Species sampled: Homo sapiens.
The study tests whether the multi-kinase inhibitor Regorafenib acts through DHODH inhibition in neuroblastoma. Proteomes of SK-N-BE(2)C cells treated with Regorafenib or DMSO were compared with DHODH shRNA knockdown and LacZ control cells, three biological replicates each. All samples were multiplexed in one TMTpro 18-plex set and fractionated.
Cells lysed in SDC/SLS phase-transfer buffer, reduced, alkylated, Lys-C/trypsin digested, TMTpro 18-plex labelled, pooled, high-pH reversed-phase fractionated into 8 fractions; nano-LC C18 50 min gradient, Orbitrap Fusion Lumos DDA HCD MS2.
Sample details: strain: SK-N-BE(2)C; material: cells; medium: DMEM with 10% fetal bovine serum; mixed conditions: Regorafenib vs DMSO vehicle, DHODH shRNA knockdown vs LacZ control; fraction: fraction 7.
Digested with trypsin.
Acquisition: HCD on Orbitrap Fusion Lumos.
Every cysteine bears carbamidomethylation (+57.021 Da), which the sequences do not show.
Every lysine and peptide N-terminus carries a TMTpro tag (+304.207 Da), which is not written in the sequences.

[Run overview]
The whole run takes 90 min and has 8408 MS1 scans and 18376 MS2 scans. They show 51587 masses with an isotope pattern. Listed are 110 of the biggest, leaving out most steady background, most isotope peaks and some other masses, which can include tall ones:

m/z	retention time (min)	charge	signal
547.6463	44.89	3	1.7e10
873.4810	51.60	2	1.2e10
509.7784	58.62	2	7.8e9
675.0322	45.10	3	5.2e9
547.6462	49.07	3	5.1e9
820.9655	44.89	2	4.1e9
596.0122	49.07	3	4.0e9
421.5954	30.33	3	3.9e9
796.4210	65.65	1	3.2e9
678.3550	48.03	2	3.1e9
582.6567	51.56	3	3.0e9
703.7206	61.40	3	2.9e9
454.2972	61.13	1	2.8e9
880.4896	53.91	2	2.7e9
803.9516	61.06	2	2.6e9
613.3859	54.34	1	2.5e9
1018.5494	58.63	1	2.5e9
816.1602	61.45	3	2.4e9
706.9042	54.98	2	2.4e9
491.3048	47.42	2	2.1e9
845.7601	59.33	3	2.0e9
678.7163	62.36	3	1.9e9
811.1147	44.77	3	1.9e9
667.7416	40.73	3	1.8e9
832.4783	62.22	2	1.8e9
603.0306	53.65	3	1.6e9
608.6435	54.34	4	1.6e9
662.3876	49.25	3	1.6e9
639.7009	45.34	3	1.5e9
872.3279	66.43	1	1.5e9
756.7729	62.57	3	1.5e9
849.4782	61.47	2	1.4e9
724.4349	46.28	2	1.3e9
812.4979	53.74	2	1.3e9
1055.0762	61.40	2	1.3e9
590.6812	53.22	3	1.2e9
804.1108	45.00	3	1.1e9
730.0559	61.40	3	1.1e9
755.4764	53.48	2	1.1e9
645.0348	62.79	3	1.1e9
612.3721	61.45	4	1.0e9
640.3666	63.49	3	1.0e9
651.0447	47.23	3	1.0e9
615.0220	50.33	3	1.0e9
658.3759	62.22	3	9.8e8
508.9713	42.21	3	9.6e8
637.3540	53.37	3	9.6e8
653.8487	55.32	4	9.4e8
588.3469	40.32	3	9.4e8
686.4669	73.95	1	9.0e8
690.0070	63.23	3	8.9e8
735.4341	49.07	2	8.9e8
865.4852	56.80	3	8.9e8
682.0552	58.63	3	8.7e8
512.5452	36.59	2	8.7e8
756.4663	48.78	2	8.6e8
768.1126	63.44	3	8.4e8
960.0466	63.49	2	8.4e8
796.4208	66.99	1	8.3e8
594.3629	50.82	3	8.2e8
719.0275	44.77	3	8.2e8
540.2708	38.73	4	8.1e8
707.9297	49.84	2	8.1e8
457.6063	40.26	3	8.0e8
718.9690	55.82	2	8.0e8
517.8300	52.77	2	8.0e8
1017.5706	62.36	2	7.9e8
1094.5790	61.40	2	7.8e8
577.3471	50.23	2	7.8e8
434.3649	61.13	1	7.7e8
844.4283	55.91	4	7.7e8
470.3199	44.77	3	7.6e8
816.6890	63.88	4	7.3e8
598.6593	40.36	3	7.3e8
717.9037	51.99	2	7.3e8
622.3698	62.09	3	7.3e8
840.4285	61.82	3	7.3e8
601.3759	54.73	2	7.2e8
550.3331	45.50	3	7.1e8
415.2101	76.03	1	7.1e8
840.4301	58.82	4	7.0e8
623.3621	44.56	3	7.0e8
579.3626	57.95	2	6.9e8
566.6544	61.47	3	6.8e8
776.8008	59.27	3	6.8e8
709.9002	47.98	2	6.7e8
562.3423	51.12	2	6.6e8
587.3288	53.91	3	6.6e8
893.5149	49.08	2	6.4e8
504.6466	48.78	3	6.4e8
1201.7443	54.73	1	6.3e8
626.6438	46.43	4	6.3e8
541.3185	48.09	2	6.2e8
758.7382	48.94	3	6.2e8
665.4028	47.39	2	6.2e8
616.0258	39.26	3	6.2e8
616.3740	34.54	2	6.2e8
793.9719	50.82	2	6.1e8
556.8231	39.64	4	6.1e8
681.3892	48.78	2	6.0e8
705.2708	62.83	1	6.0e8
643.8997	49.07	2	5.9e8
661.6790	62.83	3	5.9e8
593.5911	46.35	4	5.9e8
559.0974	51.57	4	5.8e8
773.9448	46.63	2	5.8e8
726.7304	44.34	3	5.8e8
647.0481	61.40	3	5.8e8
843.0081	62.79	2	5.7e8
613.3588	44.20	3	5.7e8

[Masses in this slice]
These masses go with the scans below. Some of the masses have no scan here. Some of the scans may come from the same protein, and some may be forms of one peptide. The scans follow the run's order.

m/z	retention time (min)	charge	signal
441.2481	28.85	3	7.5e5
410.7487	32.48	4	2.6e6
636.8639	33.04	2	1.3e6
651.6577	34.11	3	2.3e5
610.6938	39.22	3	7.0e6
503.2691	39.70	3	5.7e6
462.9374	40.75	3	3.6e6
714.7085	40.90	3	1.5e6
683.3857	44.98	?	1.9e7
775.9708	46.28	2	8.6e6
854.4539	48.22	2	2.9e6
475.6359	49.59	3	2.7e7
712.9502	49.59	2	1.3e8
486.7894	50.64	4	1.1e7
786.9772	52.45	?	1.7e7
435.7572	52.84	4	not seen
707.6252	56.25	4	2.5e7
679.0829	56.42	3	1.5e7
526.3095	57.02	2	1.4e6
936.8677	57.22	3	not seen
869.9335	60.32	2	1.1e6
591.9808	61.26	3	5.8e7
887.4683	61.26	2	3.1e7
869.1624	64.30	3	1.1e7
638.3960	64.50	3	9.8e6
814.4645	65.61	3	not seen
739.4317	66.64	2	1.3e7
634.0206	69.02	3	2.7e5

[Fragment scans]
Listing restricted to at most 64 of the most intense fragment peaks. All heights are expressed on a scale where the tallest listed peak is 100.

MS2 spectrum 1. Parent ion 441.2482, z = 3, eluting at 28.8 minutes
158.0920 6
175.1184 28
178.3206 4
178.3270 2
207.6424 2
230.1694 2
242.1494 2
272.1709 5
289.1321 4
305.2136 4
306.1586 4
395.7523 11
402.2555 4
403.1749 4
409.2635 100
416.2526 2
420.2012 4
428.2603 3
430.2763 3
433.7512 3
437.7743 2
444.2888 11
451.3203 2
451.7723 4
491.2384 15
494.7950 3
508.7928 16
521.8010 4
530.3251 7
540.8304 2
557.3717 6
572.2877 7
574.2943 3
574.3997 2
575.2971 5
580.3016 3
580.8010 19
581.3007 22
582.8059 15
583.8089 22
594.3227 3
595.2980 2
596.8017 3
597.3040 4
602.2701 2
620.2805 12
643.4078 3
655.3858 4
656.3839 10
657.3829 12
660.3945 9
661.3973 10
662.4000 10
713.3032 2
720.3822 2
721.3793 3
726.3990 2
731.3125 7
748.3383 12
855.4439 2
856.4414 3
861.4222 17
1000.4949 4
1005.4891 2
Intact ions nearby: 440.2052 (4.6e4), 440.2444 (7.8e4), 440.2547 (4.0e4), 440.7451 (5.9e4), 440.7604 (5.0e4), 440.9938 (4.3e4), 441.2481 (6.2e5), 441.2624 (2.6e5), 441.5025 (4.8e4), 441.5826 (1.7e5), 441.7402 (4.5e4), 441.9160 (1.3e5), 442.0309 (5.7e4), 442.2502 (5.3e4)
Annotation:
175.1184,y1 +R
306.1586,y2 +M
420.2012,y3 +N
491.2384,y4 +A
620.2805,y5 +E
748.3383,y6 +Q
861.4222,y7 +L
574.3997,b2 +RL
416.2526,b4 2+ +QE
451.7723,b5 2+ +A
508.7928,b6 2+ +N
158.0920,y1-NH3
289.1321,y2-NH3
403.1749,y3-NH3
602.2701,y5-H2O
731.3125,y6-NH3
557.3717,b2-NH3
305.2136,intact tag
Shortlist:
1. RLQEANMR (0.99)
Protein: Rab GTPase-activating protein 1 (RABGAP1, Q9Y3P9)

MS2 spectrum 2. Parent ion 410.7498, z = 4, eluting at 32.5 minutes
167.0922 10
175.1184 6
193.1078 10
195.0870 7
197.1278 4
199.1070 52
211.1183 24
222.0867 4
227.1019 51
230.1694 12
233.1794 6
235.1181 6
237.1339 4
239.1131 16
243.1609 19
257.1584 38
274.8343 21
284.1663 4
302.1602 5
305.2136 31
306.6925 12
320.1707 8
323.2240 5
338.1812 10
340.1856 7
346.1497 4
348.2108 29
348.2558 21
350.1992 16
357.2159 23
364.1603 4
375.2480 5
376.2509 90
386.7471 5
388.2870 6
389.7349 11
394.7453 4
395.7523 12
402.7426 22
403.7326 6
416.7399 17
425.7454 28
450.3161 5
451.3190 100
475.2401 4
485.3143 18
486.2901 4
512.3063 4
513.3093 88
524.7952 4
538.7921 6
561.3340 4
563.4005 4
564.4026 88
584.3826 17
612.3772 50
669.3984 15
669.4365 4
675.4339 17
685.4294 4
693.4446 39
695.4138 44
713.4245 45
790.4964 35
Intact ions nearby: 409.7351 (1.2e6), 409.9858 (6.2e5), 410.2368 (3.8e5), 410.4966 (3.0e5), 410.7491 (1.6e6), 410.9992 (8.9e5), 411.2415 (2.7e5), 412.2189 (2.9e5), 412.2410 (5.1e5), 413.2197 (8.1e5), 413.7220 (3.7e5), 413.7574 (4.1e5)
Annotation:
451.3190,y1 +K
564.4026,y2 +L
693.4446,y3 +E
790.4964,y4 +P
395.7523,y4 2+
376.2509,b1 +A
513.3093,b2 +H
257.1584,b2 2+
612.3772,b3 +V
306.6925,b3 2+
713.4245,b4 +T
357.2159,b4 2+
425.7454,b5 2+ +H
284.1663,b5 3+
538.7921,b7 2+ +PE
675.4339,y3-H2O
386.7471,y4-H2O 2+
695.4138,b4-H2O
348.2108,b4-H2O 2+
416.7399,b5-H2O 2+
348.2558,a1
485.3143,a2
584.3826,a3
685.4294,a4
199.1070,PE-CO internal
211.1183,TH-CO internal
227.1019,PE internal
235.1181,HP internal
237.1339,HV internal
239.1131,TH internal
320.1707,HVT-H2O internal
338.1812,HVT internal
340.1856,PEL internal
346.1497,HPE-H2O internal
364.1603,HPE internal
475.2401,HVTH internal
305.2136,intact tag
Shortlist:
1. AHVTHPELK (0.99)
Protein: Ribosome biogenesis protein NSA2 homolog (NSA2, O95478)

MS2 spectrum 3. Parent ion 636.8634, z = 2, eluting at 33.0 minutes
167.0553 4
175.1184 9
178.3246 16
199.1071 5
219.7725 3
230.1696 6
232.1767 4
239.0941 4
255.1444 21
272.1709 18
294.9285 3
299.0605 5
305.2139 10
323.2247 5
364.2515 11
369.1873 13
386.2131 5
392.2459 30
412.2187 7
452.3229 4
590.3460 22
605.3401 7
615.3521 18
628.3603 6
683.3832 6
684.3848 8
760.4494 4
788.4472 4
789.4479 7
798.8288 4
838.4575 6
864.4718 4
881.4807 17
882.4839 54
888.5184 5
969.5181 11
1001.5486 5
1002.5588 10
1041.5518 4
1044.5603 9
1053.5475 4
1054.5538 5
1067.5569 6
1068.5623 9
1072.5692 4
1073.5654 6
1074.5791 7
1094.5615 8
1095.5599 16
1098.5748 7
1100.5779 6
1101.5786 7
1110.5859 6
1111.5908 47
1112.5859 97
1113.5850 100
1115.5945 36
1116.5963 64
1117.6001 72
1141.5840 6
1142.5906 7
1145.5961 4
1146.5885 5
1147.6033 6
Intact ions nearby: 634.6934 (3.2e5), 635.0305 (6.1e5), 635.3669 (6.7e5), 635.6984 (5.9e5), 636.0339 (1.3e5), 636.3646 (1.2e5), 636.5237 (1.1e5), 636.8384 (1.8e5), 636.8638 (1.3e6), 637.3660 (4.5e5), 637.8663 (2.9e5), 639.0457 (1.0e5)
Annotation:
175.1184,y1 +R
272.1709,y2 +P
386.2131,y3 +N
683.3832,y6 +PTV
881.4807,y8 +PT
392.2459,b1 +S
590.3460,b3 +PT
788.4472,b5 +PT
1001.5486,b7 +VN
255.1444,y2-NH3
369.1873,y3-NH3
364.2515,a1
760.4494,a5
305.2139,intact tag
Shortlist:
1. SPTPTVNPR (0.99)
Protein: HMG box transcription factor BBX (BBX, Q8WY36)

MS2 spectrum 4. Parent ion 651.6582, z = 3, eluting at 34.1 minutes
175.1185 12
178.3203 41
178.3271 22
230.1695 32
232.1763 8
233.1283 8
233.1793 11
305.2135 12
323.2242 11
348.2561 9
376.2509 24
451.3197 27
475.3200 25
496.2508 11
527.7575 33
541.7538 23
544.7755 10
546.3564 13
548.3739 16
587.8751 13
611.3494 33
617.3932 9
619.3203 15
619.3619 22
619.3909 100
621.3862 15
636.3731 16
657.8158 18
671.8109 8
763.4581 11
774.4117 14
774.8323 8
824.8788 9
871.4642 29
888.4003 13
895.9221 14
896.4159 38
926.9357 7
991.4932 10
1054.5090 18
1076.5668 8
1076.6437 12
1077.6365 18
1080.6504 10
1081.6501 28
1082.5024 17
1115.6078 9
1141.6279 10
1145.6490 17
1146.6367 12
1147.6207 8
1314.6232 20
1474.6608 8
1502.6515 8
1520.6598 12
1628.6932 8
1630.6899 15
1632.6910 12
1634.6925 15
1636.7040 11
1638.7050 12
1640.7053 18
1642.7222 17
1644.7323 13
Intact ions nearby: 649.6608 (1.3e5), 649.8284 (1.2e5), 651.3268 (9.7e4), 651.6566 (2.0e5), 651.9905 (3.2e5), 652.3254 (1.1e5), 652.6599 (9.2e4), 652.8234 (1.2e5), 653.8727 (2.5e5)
Annotation:
451.3197,y1 +K
611.3494,y2 +C
774.4117,y3 +Y
871.4642,y4 +P
1082.5024,b6
541.7538,b6 2+
671.8109,b8 2+ +PY
1502.6515,b9 +C
1054.5090,a6
1474.6608,a9
305.2135,intact tag
Shortlist:
1. REACTCPYCK (0.90)
Protein: Transcription factor Sp1 (SP1, P08047)

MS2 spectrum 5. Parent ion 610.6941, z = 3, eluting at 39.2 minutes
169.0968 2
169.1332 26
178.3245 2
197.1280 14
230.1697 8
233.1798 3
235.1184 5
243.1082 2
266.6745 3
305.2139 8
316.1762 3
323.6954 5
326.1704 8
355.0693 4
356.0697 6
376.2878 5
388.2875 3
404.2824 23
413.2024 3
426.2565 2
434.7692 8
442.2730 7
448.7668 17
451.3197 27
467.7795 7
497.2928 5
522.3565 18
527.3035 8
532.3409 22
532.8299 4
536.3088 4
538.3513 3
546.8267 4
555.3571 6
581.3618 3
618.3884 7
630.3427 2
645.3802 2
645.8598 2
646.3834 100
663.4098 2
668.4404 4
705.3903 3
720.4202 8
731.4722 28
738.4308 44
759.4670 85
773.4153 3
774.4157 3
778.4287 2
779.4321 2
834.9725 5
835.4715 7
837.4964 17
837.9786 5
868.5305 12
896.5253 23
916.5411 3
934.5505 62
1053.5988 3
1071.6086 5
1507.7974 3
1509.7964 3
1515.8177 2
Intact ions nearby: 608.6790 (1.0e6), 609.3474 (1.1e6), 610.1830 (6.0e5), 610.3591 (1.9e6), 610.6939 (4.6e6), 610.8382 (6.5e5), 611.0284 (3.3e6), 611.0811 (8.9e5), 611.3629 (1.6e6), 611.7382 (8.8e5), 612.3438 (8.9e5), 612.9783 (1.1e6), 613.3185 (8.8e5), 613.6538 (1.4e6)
Annotation:
451.3197,y1 +K
522.3565,y2 +A
738.4308,y4 +ES
837.4964,y5 +V
934.5505,y6 +P
467.7795,y6 2+
1071.6086,y7 +H
536.3088,y7 2+
404.2824,b1 +V
532.3409,b2 +Q
646.3834,b3 +N
759.4670,b4 +I
896.5253,b5 +H
448.7668,b5 2+
497.2928,b6 2+ +P
546.8267,b7 2+ +V
720.4202,y4-H2O
916.5411,y6-H2O
1053.5988,y7-H2O
527.3035,y7-H2O 2+
705.3903,y10-NH3 2+
645.8598,b9-H2O 2+
376.2878,a1
618.3884,a3
731.4722,a4
868.5305,a5
169.1332,PV-CO internal
197.1280,PV internal
235.1184,HP internal
243.1082,QN internal
326.1704,PVE internal
413.2024,PVES internal
305.2139,intact tag
Shortlist:
1. VQNIHPVESAK (0.99)
Protein: Nucleobindin-2 (NUCB2, P80303)

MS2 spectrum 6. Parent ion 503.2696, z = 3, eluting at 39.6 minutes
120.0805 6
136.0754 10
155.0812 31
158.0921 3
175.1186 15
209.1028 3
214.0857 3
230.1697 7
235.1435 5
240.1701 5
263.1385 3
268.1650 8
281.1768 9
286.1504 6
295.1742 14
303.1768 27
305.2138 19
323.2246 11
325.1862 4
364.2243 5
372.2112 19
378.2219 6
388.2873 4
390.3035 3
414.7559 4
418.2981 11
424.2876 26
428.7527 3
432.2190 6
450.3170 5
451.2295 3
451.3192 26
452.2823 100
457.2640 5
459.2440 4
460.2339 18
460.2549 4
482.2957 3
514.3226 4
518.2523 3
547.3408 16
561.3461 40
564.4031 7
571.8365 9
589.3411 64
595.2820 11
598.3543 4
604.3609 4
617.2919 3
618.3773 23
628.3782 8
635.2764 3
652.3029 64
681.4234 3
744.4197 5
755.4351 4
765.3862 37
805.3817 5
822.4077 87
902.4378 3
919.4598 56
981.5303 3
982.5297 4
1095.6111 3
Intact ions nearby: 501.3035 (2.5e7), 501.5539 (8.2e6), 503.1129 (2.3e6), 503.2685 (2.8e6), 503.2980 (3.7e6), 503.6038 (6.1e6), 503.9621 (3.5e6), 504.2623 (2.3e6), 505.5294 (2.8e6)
Annotation:
175.1186,y1 +R
303.1768,y2 +Q
432.2190,y3 +E
595.2820,y4 +Y
652.3029,y5 +G
765.3862,y6 +L
822.4077,y7 +G
919.4598,y8 +P
460.2339,y8 2+
452.2823,b1 +F
589.3411,b2 +H
295.1742,b2 2+
372.2112,b4 2+ +PG
428.7527,b5 2+ +L
457.2640,b6 2+ +G
158.0921,y1-NH3
286.1504,y2-NH3
635.2764,y5-NH3
805.3817,y7-NH3
902.4378,y8-NH3
451.2295,y8-H2O 2+
424.2876,a1
561.3461,a2
155.0812,PG internal
268.1650,PGL internal
325.1862,PGLG internal
617.2919,PGLGYE internal
120.0805,F immonium
136.0754,Y immonium
305.2138,intact tag
Shortlist:
1. FHPGLGYEQR (0.99)
Protein: Prostaglandin F2 receptor negative regulator (PTGFRN, Q9P2B2)

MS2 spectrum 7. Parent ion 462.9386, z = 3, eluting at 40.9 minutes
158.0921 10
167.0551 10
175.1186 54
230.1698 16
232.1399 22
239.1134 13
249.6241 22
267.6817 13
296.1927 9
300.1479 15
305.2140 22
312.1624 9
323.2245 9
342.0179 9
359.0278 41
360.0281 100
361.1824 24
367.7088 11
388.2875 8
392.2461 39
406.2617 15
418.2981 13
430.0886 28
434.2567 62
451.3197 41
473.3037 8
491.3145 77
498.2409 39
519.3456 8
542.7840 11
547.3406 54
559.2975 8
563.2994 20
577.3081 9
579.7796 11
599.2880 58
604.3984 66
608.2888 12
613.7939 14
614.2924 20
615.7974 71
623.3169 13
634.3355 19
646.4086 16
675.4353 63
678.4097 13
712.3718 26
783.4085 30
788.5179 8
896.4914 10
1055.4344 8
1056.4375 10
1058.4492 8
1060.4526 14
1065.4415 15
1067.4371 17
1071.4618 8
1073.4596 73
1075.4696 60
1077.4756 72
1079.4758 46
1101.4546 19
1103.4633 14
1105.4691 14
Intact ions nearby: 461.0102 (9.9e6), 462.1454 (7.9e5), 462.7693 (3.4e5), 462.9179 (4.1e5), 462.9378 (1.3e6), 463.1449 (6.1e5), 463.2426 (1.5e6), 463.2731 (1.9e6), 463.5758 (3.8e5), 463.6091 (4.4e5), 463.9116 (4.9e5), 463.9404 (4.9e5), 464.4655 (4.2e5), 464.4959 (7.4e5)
Annotation:
175.1186,y1 +R
232.1399,y2 +G
361.1824,y3 +E
498.2409,y4 +H
249.6241,y4 2+
599.2880,y5 +T
300.1479,y5 2+
712.3718,y6 +L
783.4085,y7 +A
896.4914,y8 +L
392.2461,b1 +S
491.3145,b2 +V
604.3984,b3 +L
675.4353,b4 +A
788.5179,b5 +L
158.0921,y1-NH3
473.3037,b2-H2O
305.2140,intact tag
Shortlist:
1. SVLALTHEGR (0.99)
Protein: Prostaglandin F2 receptor negative regulator (PTGFRN, Q9P2B2)

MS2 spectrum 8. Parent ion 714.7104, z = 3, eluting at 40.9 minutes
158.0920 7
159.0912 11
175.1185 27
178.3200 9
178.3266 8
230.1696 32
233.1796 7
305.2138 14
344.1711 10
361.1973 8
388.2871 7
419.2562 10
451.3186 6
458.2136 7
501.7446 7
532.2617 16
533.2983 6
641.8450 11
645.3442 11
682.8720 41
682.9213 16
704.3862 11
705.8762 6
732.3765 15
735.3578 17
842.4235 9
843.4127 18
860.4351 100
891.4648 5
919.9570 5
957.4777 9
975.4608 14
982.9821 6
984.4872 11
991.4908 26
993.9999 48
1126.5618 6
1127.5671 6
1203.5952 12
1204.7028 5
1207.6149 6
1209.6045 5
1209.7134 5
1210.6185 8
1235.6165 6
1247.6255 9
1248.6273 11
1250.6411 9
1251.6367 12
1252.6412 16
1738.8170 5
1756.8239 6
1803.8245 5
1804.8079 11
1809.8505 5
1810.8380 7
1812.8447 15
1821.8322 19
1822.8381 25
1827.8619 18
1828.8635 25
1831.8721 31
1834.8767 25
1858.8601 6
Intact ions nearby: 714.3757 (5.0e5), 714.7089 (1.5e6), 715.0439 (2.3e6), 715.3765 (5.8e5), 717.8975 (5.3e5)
Annotation:
175.1185,y1 +R
361.1973,y2 +W
532.2617,y4 +GN
645.3442,y5 +L
732.3765,y6 +S
860.4351,y7 +Q
975.4608,y8 +D
704.3862,y9 2+ +K
419.2562,b1 +N
533.2983,b2 +N
735.3578,b4 +SD
641.8450,b6 2+ +KD
705.8762,b7 2+ +Q
891.4648,b11 2+
158.0920,y1-NH3
344.1711,y2-NH3
458.2136,y3-NH3
842.4235,y7-H2O
843.4127,y7-NH3
159.0912,W immonium
305.2138,intact tag
Shortlist:
1. NNSDKDQSLGNWR (0.99)
Protein: Lamin-B2 (LMNB2, Q03252)

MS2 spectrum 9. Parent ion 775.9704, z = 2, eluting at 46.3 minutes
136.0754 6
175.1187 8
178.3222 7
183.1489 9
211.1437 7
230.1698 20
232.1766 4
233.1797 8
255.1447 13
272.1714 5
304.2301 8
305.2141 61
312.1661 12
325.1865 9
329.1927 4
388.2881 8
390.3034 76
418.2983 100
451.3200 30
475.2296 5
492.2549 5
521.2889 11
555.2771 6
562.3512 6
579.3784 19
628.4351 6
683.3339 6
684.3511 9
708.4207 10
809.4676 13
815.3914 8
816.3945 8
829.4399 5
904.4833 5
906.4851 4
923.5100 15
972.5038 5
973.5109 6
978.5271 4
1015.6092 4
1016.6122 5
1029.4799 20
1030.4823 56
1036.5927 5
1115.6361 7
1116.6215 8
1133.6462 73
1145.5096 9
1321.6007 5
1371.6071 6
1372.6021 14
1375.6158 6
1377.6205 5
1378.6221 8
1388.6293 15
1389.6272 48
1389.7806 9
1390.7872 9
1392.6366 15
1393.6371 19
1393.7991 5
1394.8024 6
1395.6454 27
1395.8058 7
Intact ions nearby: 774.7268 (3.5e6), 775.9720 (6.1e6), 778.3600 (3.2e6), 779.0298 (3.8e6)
Annotation:
451.3200,y1 +K
579.3784,y2 +Q
708.4207,y3 +E
809.4676,y4 +T
923.5100,y5 +N
1036.5927,y6 +L
1133.6462,y7 +P
418.2983,b1 +I
628.4351,b3 +PL
562.3512,y2-NH3
906.4851,y5-NH3
1115.6361,y7-H2O
1116.6215,y7-NH3
390.3034,a1
325.1865,PLN internal
555.2771,PLNTE internal
683.3339,PLNTEQ internal
305.2141,intact tag
Shortlist:
1. IPLNTEQK (0.99)
Protein: Nuclear pore complex protein Nup85 (NUP85, Q9BW27)
Further peaks fit a co-eluting peptide: TDYMVGSYGPR, 2+, precursor 775.38. Ions: y1 175.1187, y2 272.1714, y3 329.1927, y4 492.2549, b2 521.2889, b3 684.3511, b4 815.3914, y9 1029.4799

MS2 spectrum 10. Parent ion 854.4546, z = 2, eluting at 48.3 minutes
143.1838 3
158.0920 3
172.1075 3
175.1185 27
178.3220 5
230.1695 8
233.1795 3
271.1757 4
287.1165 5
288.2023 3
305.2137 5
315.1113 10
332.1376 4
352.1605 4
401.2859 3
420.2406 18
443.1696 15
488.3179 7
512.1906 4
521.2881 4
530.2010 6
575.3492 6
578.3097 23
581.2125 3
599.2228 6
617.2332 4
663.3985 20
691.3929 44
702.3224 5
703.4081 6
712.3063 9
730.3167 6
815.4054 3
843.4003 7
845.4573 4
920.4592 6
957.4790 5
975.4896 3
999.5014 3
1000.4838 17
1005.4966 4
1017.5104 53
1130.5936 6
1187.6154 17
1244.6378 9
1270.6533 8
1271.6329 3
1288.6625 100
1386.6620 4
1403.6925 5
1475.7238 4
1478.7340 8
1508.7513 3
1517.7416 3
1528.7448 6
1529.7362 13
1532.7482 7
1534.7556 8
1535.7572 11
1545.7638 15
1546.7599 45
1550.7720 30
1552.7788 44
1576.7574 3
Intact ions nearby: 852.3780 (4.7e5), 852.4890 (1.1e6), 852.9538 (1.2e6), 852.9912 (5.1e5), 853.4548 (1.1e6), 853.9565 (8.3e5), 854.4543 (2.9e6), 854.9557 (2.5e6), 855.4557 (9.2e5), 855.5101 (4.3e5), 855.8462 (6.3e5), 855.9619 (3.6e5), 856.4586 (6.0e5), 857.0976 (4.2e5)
Annotation:
175.1185,y1 +R
288.2023,y2 +L
401.2859,y3 +L
488.3179,y4 +S
575.3492,y5 +S
703.4081,y6 +Q
920.4592,y8 +GC
1017.5104,y9 +P
1130.5936,y10 +L
1187.6154,y11 +G
1288.6625,y12 +T
420.2406,b1 +D
521.2881,b2 +T
578.3097,b3 +G
691.3929,b4 +L
1005.4966,b7 +PGC
158.0920,y1-NH3
271.1757,y2-NH3
999.5014,y9-H2O
1000.4838,y9-NH3
1270.6533,y12-H2O
1271.6329,y12-NH3
663.3985,a4
315.1113,PGC internal
443.1696,PGCQ internal
530.2010,PGCQS internal
617.2332,PGCQSS internal
305.2137,intact tag
Shortlist:
1. DTGLPGCQSSLLR (0.99)
Protein: Transcription factor 12 (TCF12, Q99081)

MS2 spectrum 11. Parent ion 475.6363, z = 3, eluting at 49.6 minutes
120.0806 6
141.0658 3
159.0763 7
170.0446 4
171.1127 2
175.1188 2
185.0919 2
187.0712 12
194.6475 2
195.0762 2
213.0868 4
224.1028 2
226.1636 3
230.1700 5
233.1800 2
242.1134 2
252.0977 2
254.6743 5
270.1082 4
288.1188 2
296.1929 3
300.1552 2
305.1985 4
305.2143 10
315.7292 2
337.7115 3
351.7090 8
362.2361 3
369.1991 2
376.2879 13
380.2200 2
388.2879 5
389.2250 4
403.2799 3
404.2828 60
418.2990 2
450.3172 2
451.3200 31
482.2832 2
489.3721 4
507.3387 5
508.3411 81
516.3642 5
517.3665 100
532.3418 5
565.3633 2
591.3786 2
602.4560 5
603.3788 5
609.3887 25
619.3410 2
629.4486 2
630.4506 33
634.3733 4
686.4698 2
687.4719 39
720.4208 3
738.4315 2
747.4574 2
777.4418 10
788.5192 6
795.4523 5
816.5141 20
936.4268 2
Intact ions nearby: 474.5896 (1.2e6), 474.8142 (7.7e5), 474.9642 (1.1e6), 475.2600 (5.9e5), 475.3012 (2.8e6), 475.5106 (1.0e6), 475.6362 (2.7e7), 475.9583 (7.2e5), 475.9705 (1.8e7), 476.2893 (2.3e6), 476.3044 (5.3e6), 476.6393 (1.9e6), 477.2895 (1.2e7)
Annotation:
451.3200,y1 +K
226.1636,y1 2+
508.3411,y2 +G
254.6743,y2 2+
609.3887,y3 +T
305.1985,y3 2+
738.4315,y4 +E
795.4523,y5 +G
404.2828,b1 +V
517.3665,b2 +L
630.4506,b3 +L
687.4719,b4 +G
816.5141,b5 +E
591.3786,y3-H2O
296.1929,y3-H2O 2+
720.4208,y4-H2O
777.4418,y5-H2O
389.2250,y5-H2O 2+
376.2879,a1
489.3721,a2
602.4560,a3
788.5192,a5
141.0658,TG-H2O internal
159.0763,TG internal
171.1127,LG internal
187.0712,GE internal
270.1082,GET-H2O internal
288.1188,GET internal
300.1552,LGE internal
305.2143,intact tag
Shortlist:
1. VLLGETGK (0.99)
Protein: Small ribosomal subunit protein uS17 (RPS11, P62280)

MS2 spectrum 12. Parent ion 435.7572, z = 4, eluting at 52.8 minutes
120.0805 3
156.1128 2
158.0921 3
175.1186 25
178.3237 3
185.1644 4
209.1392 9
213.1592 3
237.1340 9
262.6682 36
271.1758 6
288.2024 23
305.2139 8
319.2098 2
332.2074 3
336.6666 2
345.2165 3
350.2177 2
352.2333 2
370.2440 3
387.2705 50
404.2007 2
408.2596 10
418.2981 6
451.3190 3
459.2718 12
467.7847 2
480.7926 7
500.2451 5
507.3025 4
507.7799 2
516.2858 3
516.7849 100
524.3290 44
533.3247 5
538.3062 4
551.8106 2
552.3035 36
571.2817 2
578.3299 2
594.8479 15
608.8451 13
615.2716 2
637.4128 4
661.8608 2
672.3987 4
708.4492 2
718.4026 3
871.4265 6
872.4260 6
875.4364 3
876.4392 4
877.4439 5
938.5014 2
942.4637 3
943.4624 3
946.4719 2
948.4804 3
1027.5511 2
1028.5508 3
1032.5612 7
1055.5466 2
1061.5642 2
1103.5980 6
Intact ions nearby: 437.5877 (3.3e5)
Annotation:
175.1186,y1 +R
288.2024,y2 +L
387.2705,y3 +V
524.3290,y4 +H
262.6682,y4 2+
637.4128,y5 +I
319.2098,y5 2+
708.4492,y6 +A
938.5014,y8 +DD
661.8608,y11 2+ +DRL
418.2981,b1 +L
533.3247,b2 +D
345.2165,b3 2+ +R
459.2718,b5 2+ +LD
1032.5612,b6 +D
516.7849,b6 2+
1103.5980,b7 +A
552.3035,b7 2+
608.8451,b8 2+ +I
158.0921,y1-NH3
271.1758,y2-NH3
370.2440,y3-NH3
507.3025,y4-NH3
672.3987,b3-NH3
507.7799,b6-H2O 2+
185.1644,VL-CO internal
209.1392,HV-CO internal
213.1592,VL internal
237.1340,HV internal
350.2177,IHV internal
500.2451,DRLD internal
305.2139,intact tag
Shortlist:
1. LDRLDDAIHVLR (0.99)
Protein: Transcription factor 12 (TCF12, Q99081)

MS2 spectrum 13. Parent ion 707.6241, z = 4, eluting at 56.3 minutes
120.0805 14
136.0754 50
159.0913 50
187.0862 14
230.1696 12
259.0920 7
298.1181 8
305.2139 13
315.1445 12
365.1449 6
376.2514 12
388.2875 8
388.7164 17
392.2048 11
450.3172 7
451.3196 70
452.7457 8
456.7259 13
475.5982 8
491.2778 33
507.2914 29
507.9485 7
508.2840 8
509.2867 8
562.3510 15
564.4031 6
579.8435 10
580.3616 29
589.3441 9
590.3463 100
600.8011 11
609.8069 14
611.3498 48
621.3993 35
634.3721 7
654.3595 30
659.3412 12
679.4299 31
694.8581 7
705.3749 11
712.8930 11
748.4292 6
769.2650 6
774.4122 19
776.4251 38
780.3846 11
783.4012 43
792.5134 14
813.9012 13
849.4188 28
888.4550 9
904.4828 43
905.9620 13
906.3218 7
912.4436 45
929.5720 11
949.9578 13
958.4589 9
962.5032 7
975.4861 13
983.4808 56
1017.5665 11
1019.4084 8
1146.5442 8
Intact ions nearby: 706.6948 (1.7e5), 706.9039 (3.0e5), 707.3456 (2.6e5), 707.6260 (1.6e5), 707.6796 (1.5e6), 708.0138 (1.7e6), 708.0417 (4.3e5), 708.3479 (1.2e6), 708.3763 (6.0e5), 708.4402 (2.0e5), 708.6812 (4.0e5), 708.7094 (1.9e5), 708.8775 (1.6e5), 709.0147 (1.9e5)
Annotation:
451.3196,y1 +K
580.3616,y2 +E
679.4299,y3 +V
792.5134,y4 +L
929.5720,y5 +H
705.3749,y9 2+
813.9012,y11 2+ +GC
849.4188,y12 2+ +A
905.9620,y13 2+ +L
962.5032,y14 2+ +L
491.2778,b2 +GE
590.3463,b3 +V
776.4251,b4 +W
904.4828,b5 +Q
1017.5665,b6 +L
949.9578,b14 2+
562.3510,a3
748.4292,a4
315.1445,WQ internal
159.0913,W immonium
305.2139,intact tag
Shortlist:
1. GEVWQLLAGCHNNDHLVEK (0.99)
Protein: Rab GTPase-activating protein 1 (RABGAP1, Q9Y3P9)
Further peaks fit a co-eluting peptide: AMFEEAYSNYCK, 3+, precursor 707.68. Ions: b2 507.2914, y2 611.3498, b3 654.3595, y3 774.4122, b4 783.4012, y4 888.4550, b5 912.4436, y5 975.4861, b6 983.4808, b7 1146.5442

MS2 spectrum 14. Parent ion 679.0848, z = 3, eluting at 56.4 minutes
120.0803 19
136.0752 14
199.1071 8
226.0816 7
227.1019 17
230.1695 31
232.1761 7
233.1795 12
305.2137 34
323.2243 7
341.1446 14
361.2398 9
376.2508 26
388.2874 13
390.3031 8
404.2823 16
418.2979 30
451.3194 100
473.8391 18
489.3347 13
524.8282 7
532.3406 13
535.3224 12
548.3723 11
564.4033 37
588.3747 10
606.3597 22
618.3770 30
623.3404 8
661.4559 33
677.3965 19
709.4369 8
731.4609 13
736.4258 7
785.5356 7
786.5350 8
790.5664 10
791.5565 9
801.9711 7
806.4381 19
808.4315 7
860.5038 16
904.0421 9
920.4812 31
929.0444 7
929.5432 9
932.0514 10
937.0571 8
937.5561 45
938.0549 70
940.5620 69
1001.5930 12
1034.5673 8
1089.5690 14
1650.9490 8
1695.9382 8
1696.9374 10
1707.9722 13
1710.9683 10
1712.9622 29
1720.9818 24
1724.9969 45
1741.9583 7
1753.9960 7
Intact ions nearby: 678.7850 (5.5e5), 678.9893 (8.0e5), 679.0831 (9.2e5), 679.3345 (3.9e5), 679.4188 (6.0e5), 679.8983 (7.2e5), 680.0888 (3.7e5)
Annotation:
451.3194,y1 +K
564.4033,y2 +L
790.5664,y4 +LL
473.8391,y5 2+ +R
588.3747,y7 2+ +ND
709.4369,y9 2+ +LE
376.2508,b1 +A
489.3347,b2 +L
618.3770,b3 +E
731.4609,b4 +L
860.5038,b5 +E
1089.5690,b7 +ND
623.3404,b8 2+ +R
736.4258,b10 2+ +LL
305.2137,intact tag
Shortlist:
1. ALELENDRLLLK (0.99)
Protein: Lamin-B2 (LMNB2, Q03252)

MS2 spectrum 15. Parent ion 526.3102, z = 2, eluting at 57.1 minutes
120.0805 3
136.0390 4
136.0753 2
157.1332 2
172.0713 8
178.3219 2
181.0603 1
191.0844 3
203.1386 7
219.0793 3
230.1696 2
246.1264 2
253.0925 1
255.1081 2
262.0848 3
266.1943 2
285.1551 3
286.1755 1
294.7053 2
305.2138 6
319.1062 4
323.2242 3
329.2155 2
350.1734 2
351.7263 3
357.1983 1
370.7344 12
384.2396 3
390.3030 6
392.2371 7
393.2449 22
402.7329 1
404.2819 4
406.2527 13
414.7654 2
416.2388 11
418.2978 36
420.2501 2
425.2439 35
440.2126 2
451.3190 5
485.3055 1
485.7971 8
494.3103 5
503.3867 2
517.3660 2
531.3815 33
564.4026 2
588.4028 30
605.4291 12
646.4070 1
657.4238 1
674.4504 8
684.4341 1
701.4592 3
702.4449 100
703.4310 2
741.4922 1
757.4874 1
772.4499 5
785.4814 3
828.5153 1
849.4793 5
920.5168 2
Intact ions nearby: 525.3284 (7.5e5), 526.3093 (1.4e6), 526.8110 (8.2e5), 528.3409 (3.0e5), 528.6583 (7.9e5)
Annotation:
203.1386,y2 +AL
350.1734,y3 +M(ox)
418.2978,b1 +L
531.3815,b2 +I
588.4028,b3 +G
702.4449,b4 +N
849.4793,b5 +M(ox)
920.5168,b6 +A
286.1755,y3-CH4SO
684.4341,b4-H2O
785.4814,b5-CH4SO
390.3030,a1
503.3867,a2
674.4504,a4
494.3103,prec-CH4SO 2+
172.0713,GN internal
191.0844,M(ox)A-CO internal
219.0793,M(ox)A internal
262.0848,NM(ox) internal
285.1551,IGN internal
319.1062,GNM(ox) internal
305.2138,intact tag
Shortlist:
1. LIGNM(ox)AL (0.99)
Protein: Actin-related protein 2/3 complex subunit 3 (ARPC3, O15145)

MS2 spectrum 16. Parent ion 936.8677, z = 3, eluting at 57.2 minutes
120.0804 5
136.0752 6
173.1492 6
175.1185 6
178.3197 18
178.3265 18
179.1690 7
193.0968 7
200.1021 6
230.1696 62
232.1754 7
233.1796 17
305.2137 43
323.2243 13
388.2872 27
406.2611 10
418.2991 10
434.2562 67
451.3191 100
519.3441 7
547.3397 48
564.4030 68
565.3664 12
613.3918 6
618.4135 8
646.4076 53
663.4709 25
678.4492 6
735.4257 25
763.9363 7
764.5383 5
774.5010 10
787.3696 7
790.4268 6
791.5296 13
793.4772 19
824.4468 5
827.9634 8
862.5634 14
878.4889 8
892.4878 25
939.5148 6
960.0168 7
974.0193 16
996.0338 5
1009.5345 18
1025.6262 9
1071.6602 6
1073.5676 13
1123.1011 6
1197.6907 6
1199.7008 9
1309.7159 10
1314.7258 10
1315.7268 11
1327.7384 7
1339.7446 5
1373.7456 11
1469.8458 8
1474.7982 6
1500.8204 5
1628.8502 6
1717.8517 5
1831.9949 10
Annotation:
451.3191,y1 +K
564.4030,y2 +I
663.4709,y3 +V
791.5296,y4 +Q
862.5634,y5 +A
1025.6262,y6 +Y
1339.7446,y9 +GQE
434.2562,b1 +E
547.3397,b2 +L
646.4076,b3 +V
793.4772,b4 +F
613.3918,b5 2+ +K
1469.8458,b7 +ED
735.4257,b7 2+
763.9363,b8 2+ +G
827.9634,b9 2+ +Q
892.4878,b10 2+ +E
974.0193,b11 2+ +Y
1009.5345,b12 2+ +A
1073.5676,b13 2+ +Q
1123.1011,b14 2+ +V
774.5010,y4-NH3
406.2611,a1
519.3441,a2
618.4135,a3
200.1021,AQ internal
824.4468,FKED internal
120.0804,F immonium
136.0752,Y immonium
305.2137,intact tag
Shortlist:
1. ELVFKEDGQEYAQVIK (0.99)
Protein: Eukaryotic translation initiation factor 1A, X-chromosomal (EIF1AX, P47813) (or a close relative)

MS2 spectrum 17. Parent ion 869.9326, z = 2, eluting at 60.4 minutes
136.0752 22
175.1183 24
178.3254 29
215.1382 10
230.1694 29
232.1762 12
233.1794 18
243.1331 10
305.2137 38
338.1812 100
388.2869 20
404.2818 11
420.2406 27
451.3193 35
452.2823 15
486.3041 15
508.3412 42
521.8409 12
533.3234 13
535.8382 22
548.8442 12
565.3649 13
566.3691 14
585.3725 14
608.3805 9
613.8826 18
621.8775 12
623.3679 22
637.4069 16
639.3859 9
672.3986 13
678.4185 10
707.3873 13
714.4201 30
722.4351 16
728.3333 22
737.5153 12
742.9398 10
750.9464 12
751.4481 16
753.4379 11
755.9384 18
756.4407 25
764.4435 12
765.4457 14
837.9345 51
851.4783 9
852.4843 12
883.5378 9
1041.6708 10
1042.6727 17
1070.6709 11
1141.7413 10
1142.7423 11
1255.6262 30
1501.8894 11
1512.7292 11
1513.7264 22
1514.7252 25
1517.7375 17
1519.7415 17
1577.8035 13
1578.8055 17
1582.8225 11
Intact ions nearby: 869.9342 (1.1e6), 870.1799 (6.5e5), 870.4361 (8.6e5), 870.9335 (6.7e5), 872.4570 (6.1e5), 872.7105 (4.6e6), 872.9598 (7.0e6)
Annotation:
175.1183,y1 +R
338.1812,y2 +Y
420.2406,b1 +D
533.3234,b2 +I
707.3873,b4 +SS
1255.6262,y11-CH4SO
837.9345,prec-CH4SO 2+
136.0752,Y immonium
305.2137,intact tag
Shortlist:
1. DISSITM(ox)FADYR (0.90)
Protein: Queuosine 5'-phosphate N-glycosylase/hydrolase (QNG1, Q5T6V5)

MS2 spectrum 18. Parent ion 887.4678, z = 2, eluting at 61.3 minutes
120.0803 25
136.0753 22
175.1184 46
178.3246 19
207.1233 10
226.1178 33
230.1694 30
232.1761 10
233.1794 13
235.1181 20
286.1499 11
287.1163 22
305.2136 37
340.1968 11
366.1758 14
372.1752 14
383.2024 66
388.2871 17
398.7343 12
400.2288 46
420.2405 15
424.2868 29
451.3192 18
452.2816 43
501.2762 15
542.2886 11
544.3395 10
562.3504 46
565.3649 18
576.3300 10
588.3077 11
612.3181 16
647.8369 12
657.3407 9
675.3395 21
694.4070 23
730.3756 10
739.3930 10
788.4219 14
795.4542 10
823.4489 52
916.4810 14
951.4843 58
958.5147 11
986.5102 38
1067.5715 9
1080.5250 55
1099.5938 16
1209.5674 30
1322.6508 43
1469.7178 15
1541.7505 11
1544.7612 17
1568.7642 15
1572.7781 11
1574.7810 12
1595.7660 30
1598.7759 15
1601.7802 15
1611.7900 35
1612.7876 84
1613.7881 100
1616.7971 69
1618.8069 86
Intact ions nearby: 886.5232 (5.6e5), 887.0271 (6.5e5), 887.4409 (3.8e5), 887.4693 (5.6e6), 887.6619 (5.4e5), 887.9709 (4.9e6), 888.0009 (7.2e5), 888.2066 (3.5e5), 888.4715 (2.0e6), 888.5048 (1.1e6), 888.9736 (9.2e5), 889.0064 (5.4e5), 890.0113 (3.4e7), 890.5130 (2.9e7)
Annotation:
175.1184,y1 +R
400.2288,y3 +PQ
501.2762,y4 +T
588.3077,y5 +S
675.3395,y6 +S
788.4219,y7 +L
951.4843,y8 +Y
1080.5250,y9 +E
1209.5674,y10 +E
1322.6508,y11 +L
452.2816,b1 +F
565.3649,b2 +L
694.4070,b3 +E
823.4489,b4 +E
986.5102,b5 +Y
1099.5938,b6 +L
286.1499,y2-NH3
383.2024,y3-NH3
424.2868,a1
795.4542,a4
958.5147,a5
226.1178,PQ internal
372.1752,LEE internal
120.0803,F immonium
136.0753,Y immonium
305.2136,intact tag
Shortlist:
1. FLEEYLSSTPQR (0.99)
Protein: Dolichyl-diphosphooligosaccharide--protein glycosyltransferase subunit DAD1 (DAD1, P61803)

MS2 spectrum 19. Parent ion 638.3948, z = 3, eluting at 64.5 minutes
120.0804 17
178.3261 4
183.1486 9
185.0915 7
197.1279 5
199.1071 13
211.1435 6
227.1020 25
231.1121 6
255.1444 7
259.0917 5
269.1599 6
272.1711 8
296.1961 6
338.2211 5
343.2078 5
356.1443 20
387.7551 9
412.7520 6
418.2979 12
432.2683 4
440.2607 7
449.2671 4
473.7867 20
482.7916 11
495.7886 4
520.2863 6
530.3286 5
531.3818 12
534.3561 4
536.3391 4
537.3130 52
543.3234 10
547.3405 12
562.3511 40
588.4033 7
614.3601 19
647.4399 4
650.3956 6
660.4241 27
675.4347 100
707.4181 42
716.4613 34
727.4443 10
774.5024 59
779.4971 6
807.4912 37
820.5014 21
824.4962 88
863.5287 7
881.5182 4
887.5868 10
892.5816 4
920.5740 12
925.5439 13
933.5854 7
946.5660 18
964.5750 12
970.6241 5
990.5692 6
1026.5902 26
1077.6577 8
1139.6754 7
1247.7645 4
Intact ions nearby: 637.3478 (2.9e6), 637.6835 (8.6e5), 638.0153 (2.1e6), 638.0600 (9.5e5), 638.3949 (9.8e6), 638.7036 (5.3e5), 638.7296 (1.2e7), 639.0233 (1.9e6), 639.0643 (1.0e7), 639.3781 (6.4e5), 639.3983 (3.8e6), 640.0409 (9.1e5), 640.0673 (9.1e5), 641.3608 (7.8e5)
Annotation:
272.1711,y2 +PR
343.2078,y3 +A
543.3234,y5 +SL
614.3601,y6 +A
727.4443,y7 +L
824.4962,y8 +P
412.7520,y8 2+
925.5439,y9 +T
1026.5902,y10 +T
1139.6754,y11 +L
449.2671,b2 +SG
562.3511,b3 +L
675.4347,b4 +L
774.5024,b5 +V
887.5868,b6 +L
255.1444,y2-NH3
970.6241,b7-H2O
534.3561,a3
647.4399,a4
183.1486,PL-CO internal
199.1071,TP internal
211.1435,PL internal
Shortlist:
1. SGLLVLTTPLASLAPR (0.99)
Protein: Bifunctional coenzyme A synthase (COASY, Q13057)

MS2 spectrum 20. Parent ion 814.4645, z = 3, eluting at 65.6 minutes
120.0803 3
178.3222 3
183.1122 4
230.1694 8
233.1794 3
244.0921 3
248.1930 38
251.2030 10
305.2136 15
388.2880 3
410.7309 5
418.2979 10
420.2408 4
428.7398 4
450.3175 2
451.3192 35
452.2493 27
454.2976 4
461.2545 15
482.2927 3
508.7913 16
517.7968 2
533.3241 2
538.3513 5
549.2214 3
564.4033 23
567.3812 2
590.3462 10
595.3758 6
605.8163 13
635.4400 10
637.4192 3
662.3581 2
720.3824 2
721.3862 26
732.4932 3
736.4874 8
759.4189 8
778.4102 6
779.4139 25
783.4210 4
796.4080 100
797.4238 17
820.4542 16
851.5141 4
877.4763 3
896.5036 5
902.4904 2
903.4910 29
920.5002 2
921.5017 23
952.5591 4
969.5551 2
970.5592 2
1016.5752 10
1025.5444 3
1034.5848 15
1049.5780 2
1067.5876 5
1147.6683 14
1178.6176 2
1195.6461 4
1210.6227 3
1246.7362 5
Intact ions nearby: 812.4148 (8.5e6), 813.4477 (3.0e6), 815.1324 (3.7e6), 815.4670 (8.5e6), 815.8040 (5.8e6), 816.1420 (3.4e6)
Annotation:
451.3192,y1 +K
564.4033,y2 +L
635.4400,y3 +A
736.4874,y4 +T
851.5141,y5 +D
952.5591,y6 +T
1067.5876,y7 +D
1195.6461,y8 +Q
420.2408,b1 +D
533.3241,b2 +L
590.3462,b3 +G
721.3862,b4 +M
820.4542,b5 +V
921.5017,b6 +T
1034.5848,b7 +I
1147.6683,b8 +L
1246.7362,b9 +V
1049.5780,y7-H2O
1178.6176,y8-NH3
903.4910,b6-H2O
1016.5752,b7-H2O
305.2136,intact tag
Shortlist:
1. DLGMVTILVQDTDTALK (0.99)
Protein: Bifunctional epoxide hydrolase 2 (EPHX2, P34913)
Further peaks fit a co-eluting peptide: YDSLLEQGLVEAALVSK, 3+, precursor 815.13. Ions: y2 538.3513, y3 637.4192, b4 783.4210, b5 896.5036, b6 1025.5444, b8 1210.6227

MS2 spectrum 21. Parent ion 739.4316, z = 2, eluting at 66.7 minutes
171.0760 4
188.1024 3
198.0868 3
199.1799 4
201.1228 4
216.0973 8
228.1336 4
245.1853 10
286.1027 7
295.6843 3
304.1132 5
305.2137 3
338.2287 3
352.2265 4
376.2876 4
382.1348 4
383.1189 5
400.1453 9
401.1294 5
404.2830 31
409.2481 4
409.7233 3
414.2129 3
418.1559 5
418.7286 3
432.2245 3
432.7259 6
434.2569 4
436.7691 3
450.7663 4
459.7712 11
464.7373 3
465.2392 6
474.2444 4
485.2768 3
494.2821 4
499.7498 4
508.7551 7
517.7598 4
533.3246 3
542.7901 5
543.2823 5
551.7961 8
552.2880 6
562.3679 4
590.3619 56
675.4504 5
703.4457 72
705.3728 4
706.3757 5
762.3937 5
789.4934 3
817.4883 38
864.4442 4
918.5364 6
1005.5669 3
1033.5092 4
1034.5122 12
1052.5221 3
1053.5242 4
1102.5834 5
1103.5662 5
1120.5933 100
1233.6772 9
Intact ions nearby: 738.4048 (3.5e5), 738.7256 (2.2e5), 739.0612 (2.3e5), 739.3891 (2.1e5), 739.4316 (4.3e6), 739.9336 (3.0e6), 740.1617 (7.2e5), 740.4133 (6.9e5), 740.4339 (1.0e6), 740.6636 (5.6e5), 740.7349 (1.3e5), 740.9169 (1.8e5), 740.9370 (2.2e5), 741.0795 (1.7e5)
Annotation:
245.1853,y2 +IL
404.2830,b1 +V
590.3619,b2 +W
703.4457,b3 +I
817.4883,b4 +N
918.5364,b5 +T
1005.5669,b6 +S
1120.5933,b7 +D
1233.6772,b8 +I
1102.5834,b7-H2O
1103.5662,b7-NH3
376.2876,a1
562.3679,a2
675.4504,a3
789.4934,a4
188.1024,NT-CO internal
198.0868,NT-H2O internal
216.0973,NT internal
228.1336,IN internal
286.1027,TSD-H2O internal
304.1132,TSD internal
414.2129,WIN internal
418.1559,NTSD internal
305.2137,intact tag
Shortlist:
1. VWINTSDIIL (0.99)
Protein: Eukaryotic translation initiation factor 1A, X-chromosomal (EIF1AX, P47813) (or a close relative)

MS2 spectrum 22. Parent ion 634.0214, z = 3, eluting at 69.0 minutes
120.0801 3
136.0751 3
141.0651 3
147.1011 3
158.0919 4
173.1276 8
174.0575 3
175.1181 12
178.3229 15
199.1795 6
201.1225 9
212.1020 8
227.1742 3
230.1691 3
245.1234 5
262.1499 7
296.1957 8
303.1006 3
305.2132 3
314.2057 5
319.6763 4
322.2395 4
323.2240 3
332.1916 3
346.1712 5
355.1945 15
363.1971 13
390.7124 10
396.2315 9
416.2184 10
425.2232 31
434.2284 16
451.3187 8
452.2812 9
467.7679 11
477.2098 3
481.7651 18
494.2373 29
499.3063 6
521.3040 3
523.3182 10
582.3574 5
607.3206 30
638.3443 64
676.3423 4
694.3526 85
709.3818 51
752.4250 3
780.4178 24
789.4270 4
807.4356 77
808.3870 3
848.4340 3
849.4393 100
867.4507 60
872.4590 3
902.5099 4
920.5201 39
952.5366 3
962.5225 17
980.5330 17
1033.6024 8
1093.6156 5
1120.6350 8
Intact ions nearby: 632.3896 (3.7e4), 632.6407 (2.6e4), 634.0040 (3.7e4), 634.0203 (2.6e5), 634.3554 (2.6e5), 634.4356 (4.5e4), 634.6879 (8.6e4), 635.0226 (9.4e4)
Annotation:
175.1181,y1 +R
262.1499,y2 +S
363.1971,y3 +T
494.2373,y4 +M
607.3206,y5 +L
694.3526,y6 +S
807.4356,y7 +L
920.5201,y8 +L
1033.6024,y9 +L
1120.6350,y10 +S
452.2812,b1 +F
523.3182,b2 +A
638.3443,b3 +D
709.3818,b4 +A
780.4178,b5 +A
867.4507,b6 +S
980.5330,b7 +L
1093.6156,b8 +L
158.0919,y1-NH3
245.1234,y2-NH3
346.1712,y3-NH3
477.2098,y4-NH3
676.3423,y6-H2O
789.4270,y7-H2O
902.5099,y8-H2O
849.4393,b6-H2O
962.5225,b7-H2O
752.4250,a5
952.5366,a7
173.1276,SL-CO internal
199.1795,LL-CO internal
201.1225,SL internal
227.1742,LL internal
296.1957,SLL-H2O internal
314.2057,SLL internal
120.0801,F immonium
305.2132,intact tag
Shortlist:
1. FADAASLLLSLMTSR (0.99)
Protein: Nuclear pore complex protein Nup85 (NUP85, Q9BW27)

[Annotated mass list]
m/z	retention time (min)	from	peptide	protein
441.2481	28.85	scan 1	RLQEANMR	RABGAP1
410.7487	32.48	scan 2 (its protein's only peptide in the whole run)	AHVTHPELK	NSA2 (rests on one peptide)
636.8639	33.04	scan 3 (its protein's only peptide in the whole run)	SPTPTVNPR	BBX (rests on one peptide)
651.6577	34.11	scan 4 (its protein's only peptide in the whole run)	REACTCPYCK	SP1 (rests on one peptide)
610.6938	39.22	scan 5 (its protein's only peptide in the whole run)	VQNIHPVESAK	NUCB2 (rests on one peptide)
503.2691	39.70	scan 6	FHPGLGYEQR	PTGFRN
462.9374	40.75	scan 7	SVLALTHEGR	PTGFRN
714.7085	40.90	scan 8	NNSDKDQSLGNWR	LMNB2
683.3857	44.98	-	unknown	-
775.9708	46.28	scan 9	IPLNTEQK	NUP85
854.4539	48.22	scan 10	DTGLPGCQSSLLR	TCF12
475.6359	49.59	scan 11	VLLGETGK	RPS11
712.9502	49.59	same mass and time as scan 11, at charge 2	VLLGETGK	RPS11
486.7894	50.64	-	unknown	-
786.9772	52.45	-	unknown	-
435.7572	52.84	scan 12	LDRLDDAIHVLR	TCF12
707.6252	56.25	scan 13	GEVWQLLAGCHNNDHLVEK	RABGAP1
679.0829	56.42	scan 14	ALELENDRLLLK	LMNB2
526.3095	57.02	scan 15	LIGNM(ox)AL	ARPC3
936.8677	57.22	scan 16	ELVFKEDGQEYAQVIK	EIF1AX (or a close relative)
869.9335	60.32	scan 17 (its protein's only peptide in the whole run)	DISSITM(ox)FADYR	QNG1 (rests on one peptide)
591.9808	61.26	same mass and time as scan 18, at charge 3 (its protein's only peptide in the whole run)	FLEEYLSSTPQR	DAD1 (rests on one peptide)
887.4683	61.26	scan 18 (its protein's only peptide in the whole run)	FLEEYLSSTPQR	DAD1 (rests on one peptide)
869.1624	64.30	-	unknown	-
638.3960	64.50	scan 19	SGLLVLTTPLASLAPR	COASY
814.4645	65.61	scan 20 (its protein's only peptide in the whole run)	DLGMVTILVQDTDTALK	EPHX2 (rests on one peptide)
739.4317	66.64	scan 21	VWINTSDIIL	EIF1AX (or a close relative)
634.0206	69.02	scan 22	FADAASLLLSLMTSR	NUP85

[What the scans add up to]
- Scans 1 and 13: 2 peptides of Rab GTPase-activating protein 1 (RABGAP1, Q9Y3P9). These scans cover residues 573-591 and 844-851 of its 1069 residues.
- Scans 6 and 7: 2 peptides of Prostaglandin F2 receptor negative regulator (PTGFRN, Q9P2B2). These scans cover residues 195-214 of its 879 residues.
- Scans 8 and 14: 2 peptides of Lamin-B2 (LMNB2, Q03252). These scans cover residues 66-77 and 490-502 of its 620 residues.
- Scans 9 and 22: 2 peptides of Nuclear pore complex protein Nup85 (NUP85, Q9BW27). These scans cover residues 442-449 and 553-567 of its 656 residues.
- Scans 10 and 12: 2 peptides of Transcription factor 12 (TCF12, Q99081). These scans cover residues 123-135 and 404-415 of its 682 residues.
- Scans 16 and 21: 2 peptides of Eukaryotic translation initiation factor 1A, X-chromosomal (EIF1AX, P47813). These scans cover residues 25-40 and 69-78 of its 144 residues. Each could also come from a close relative.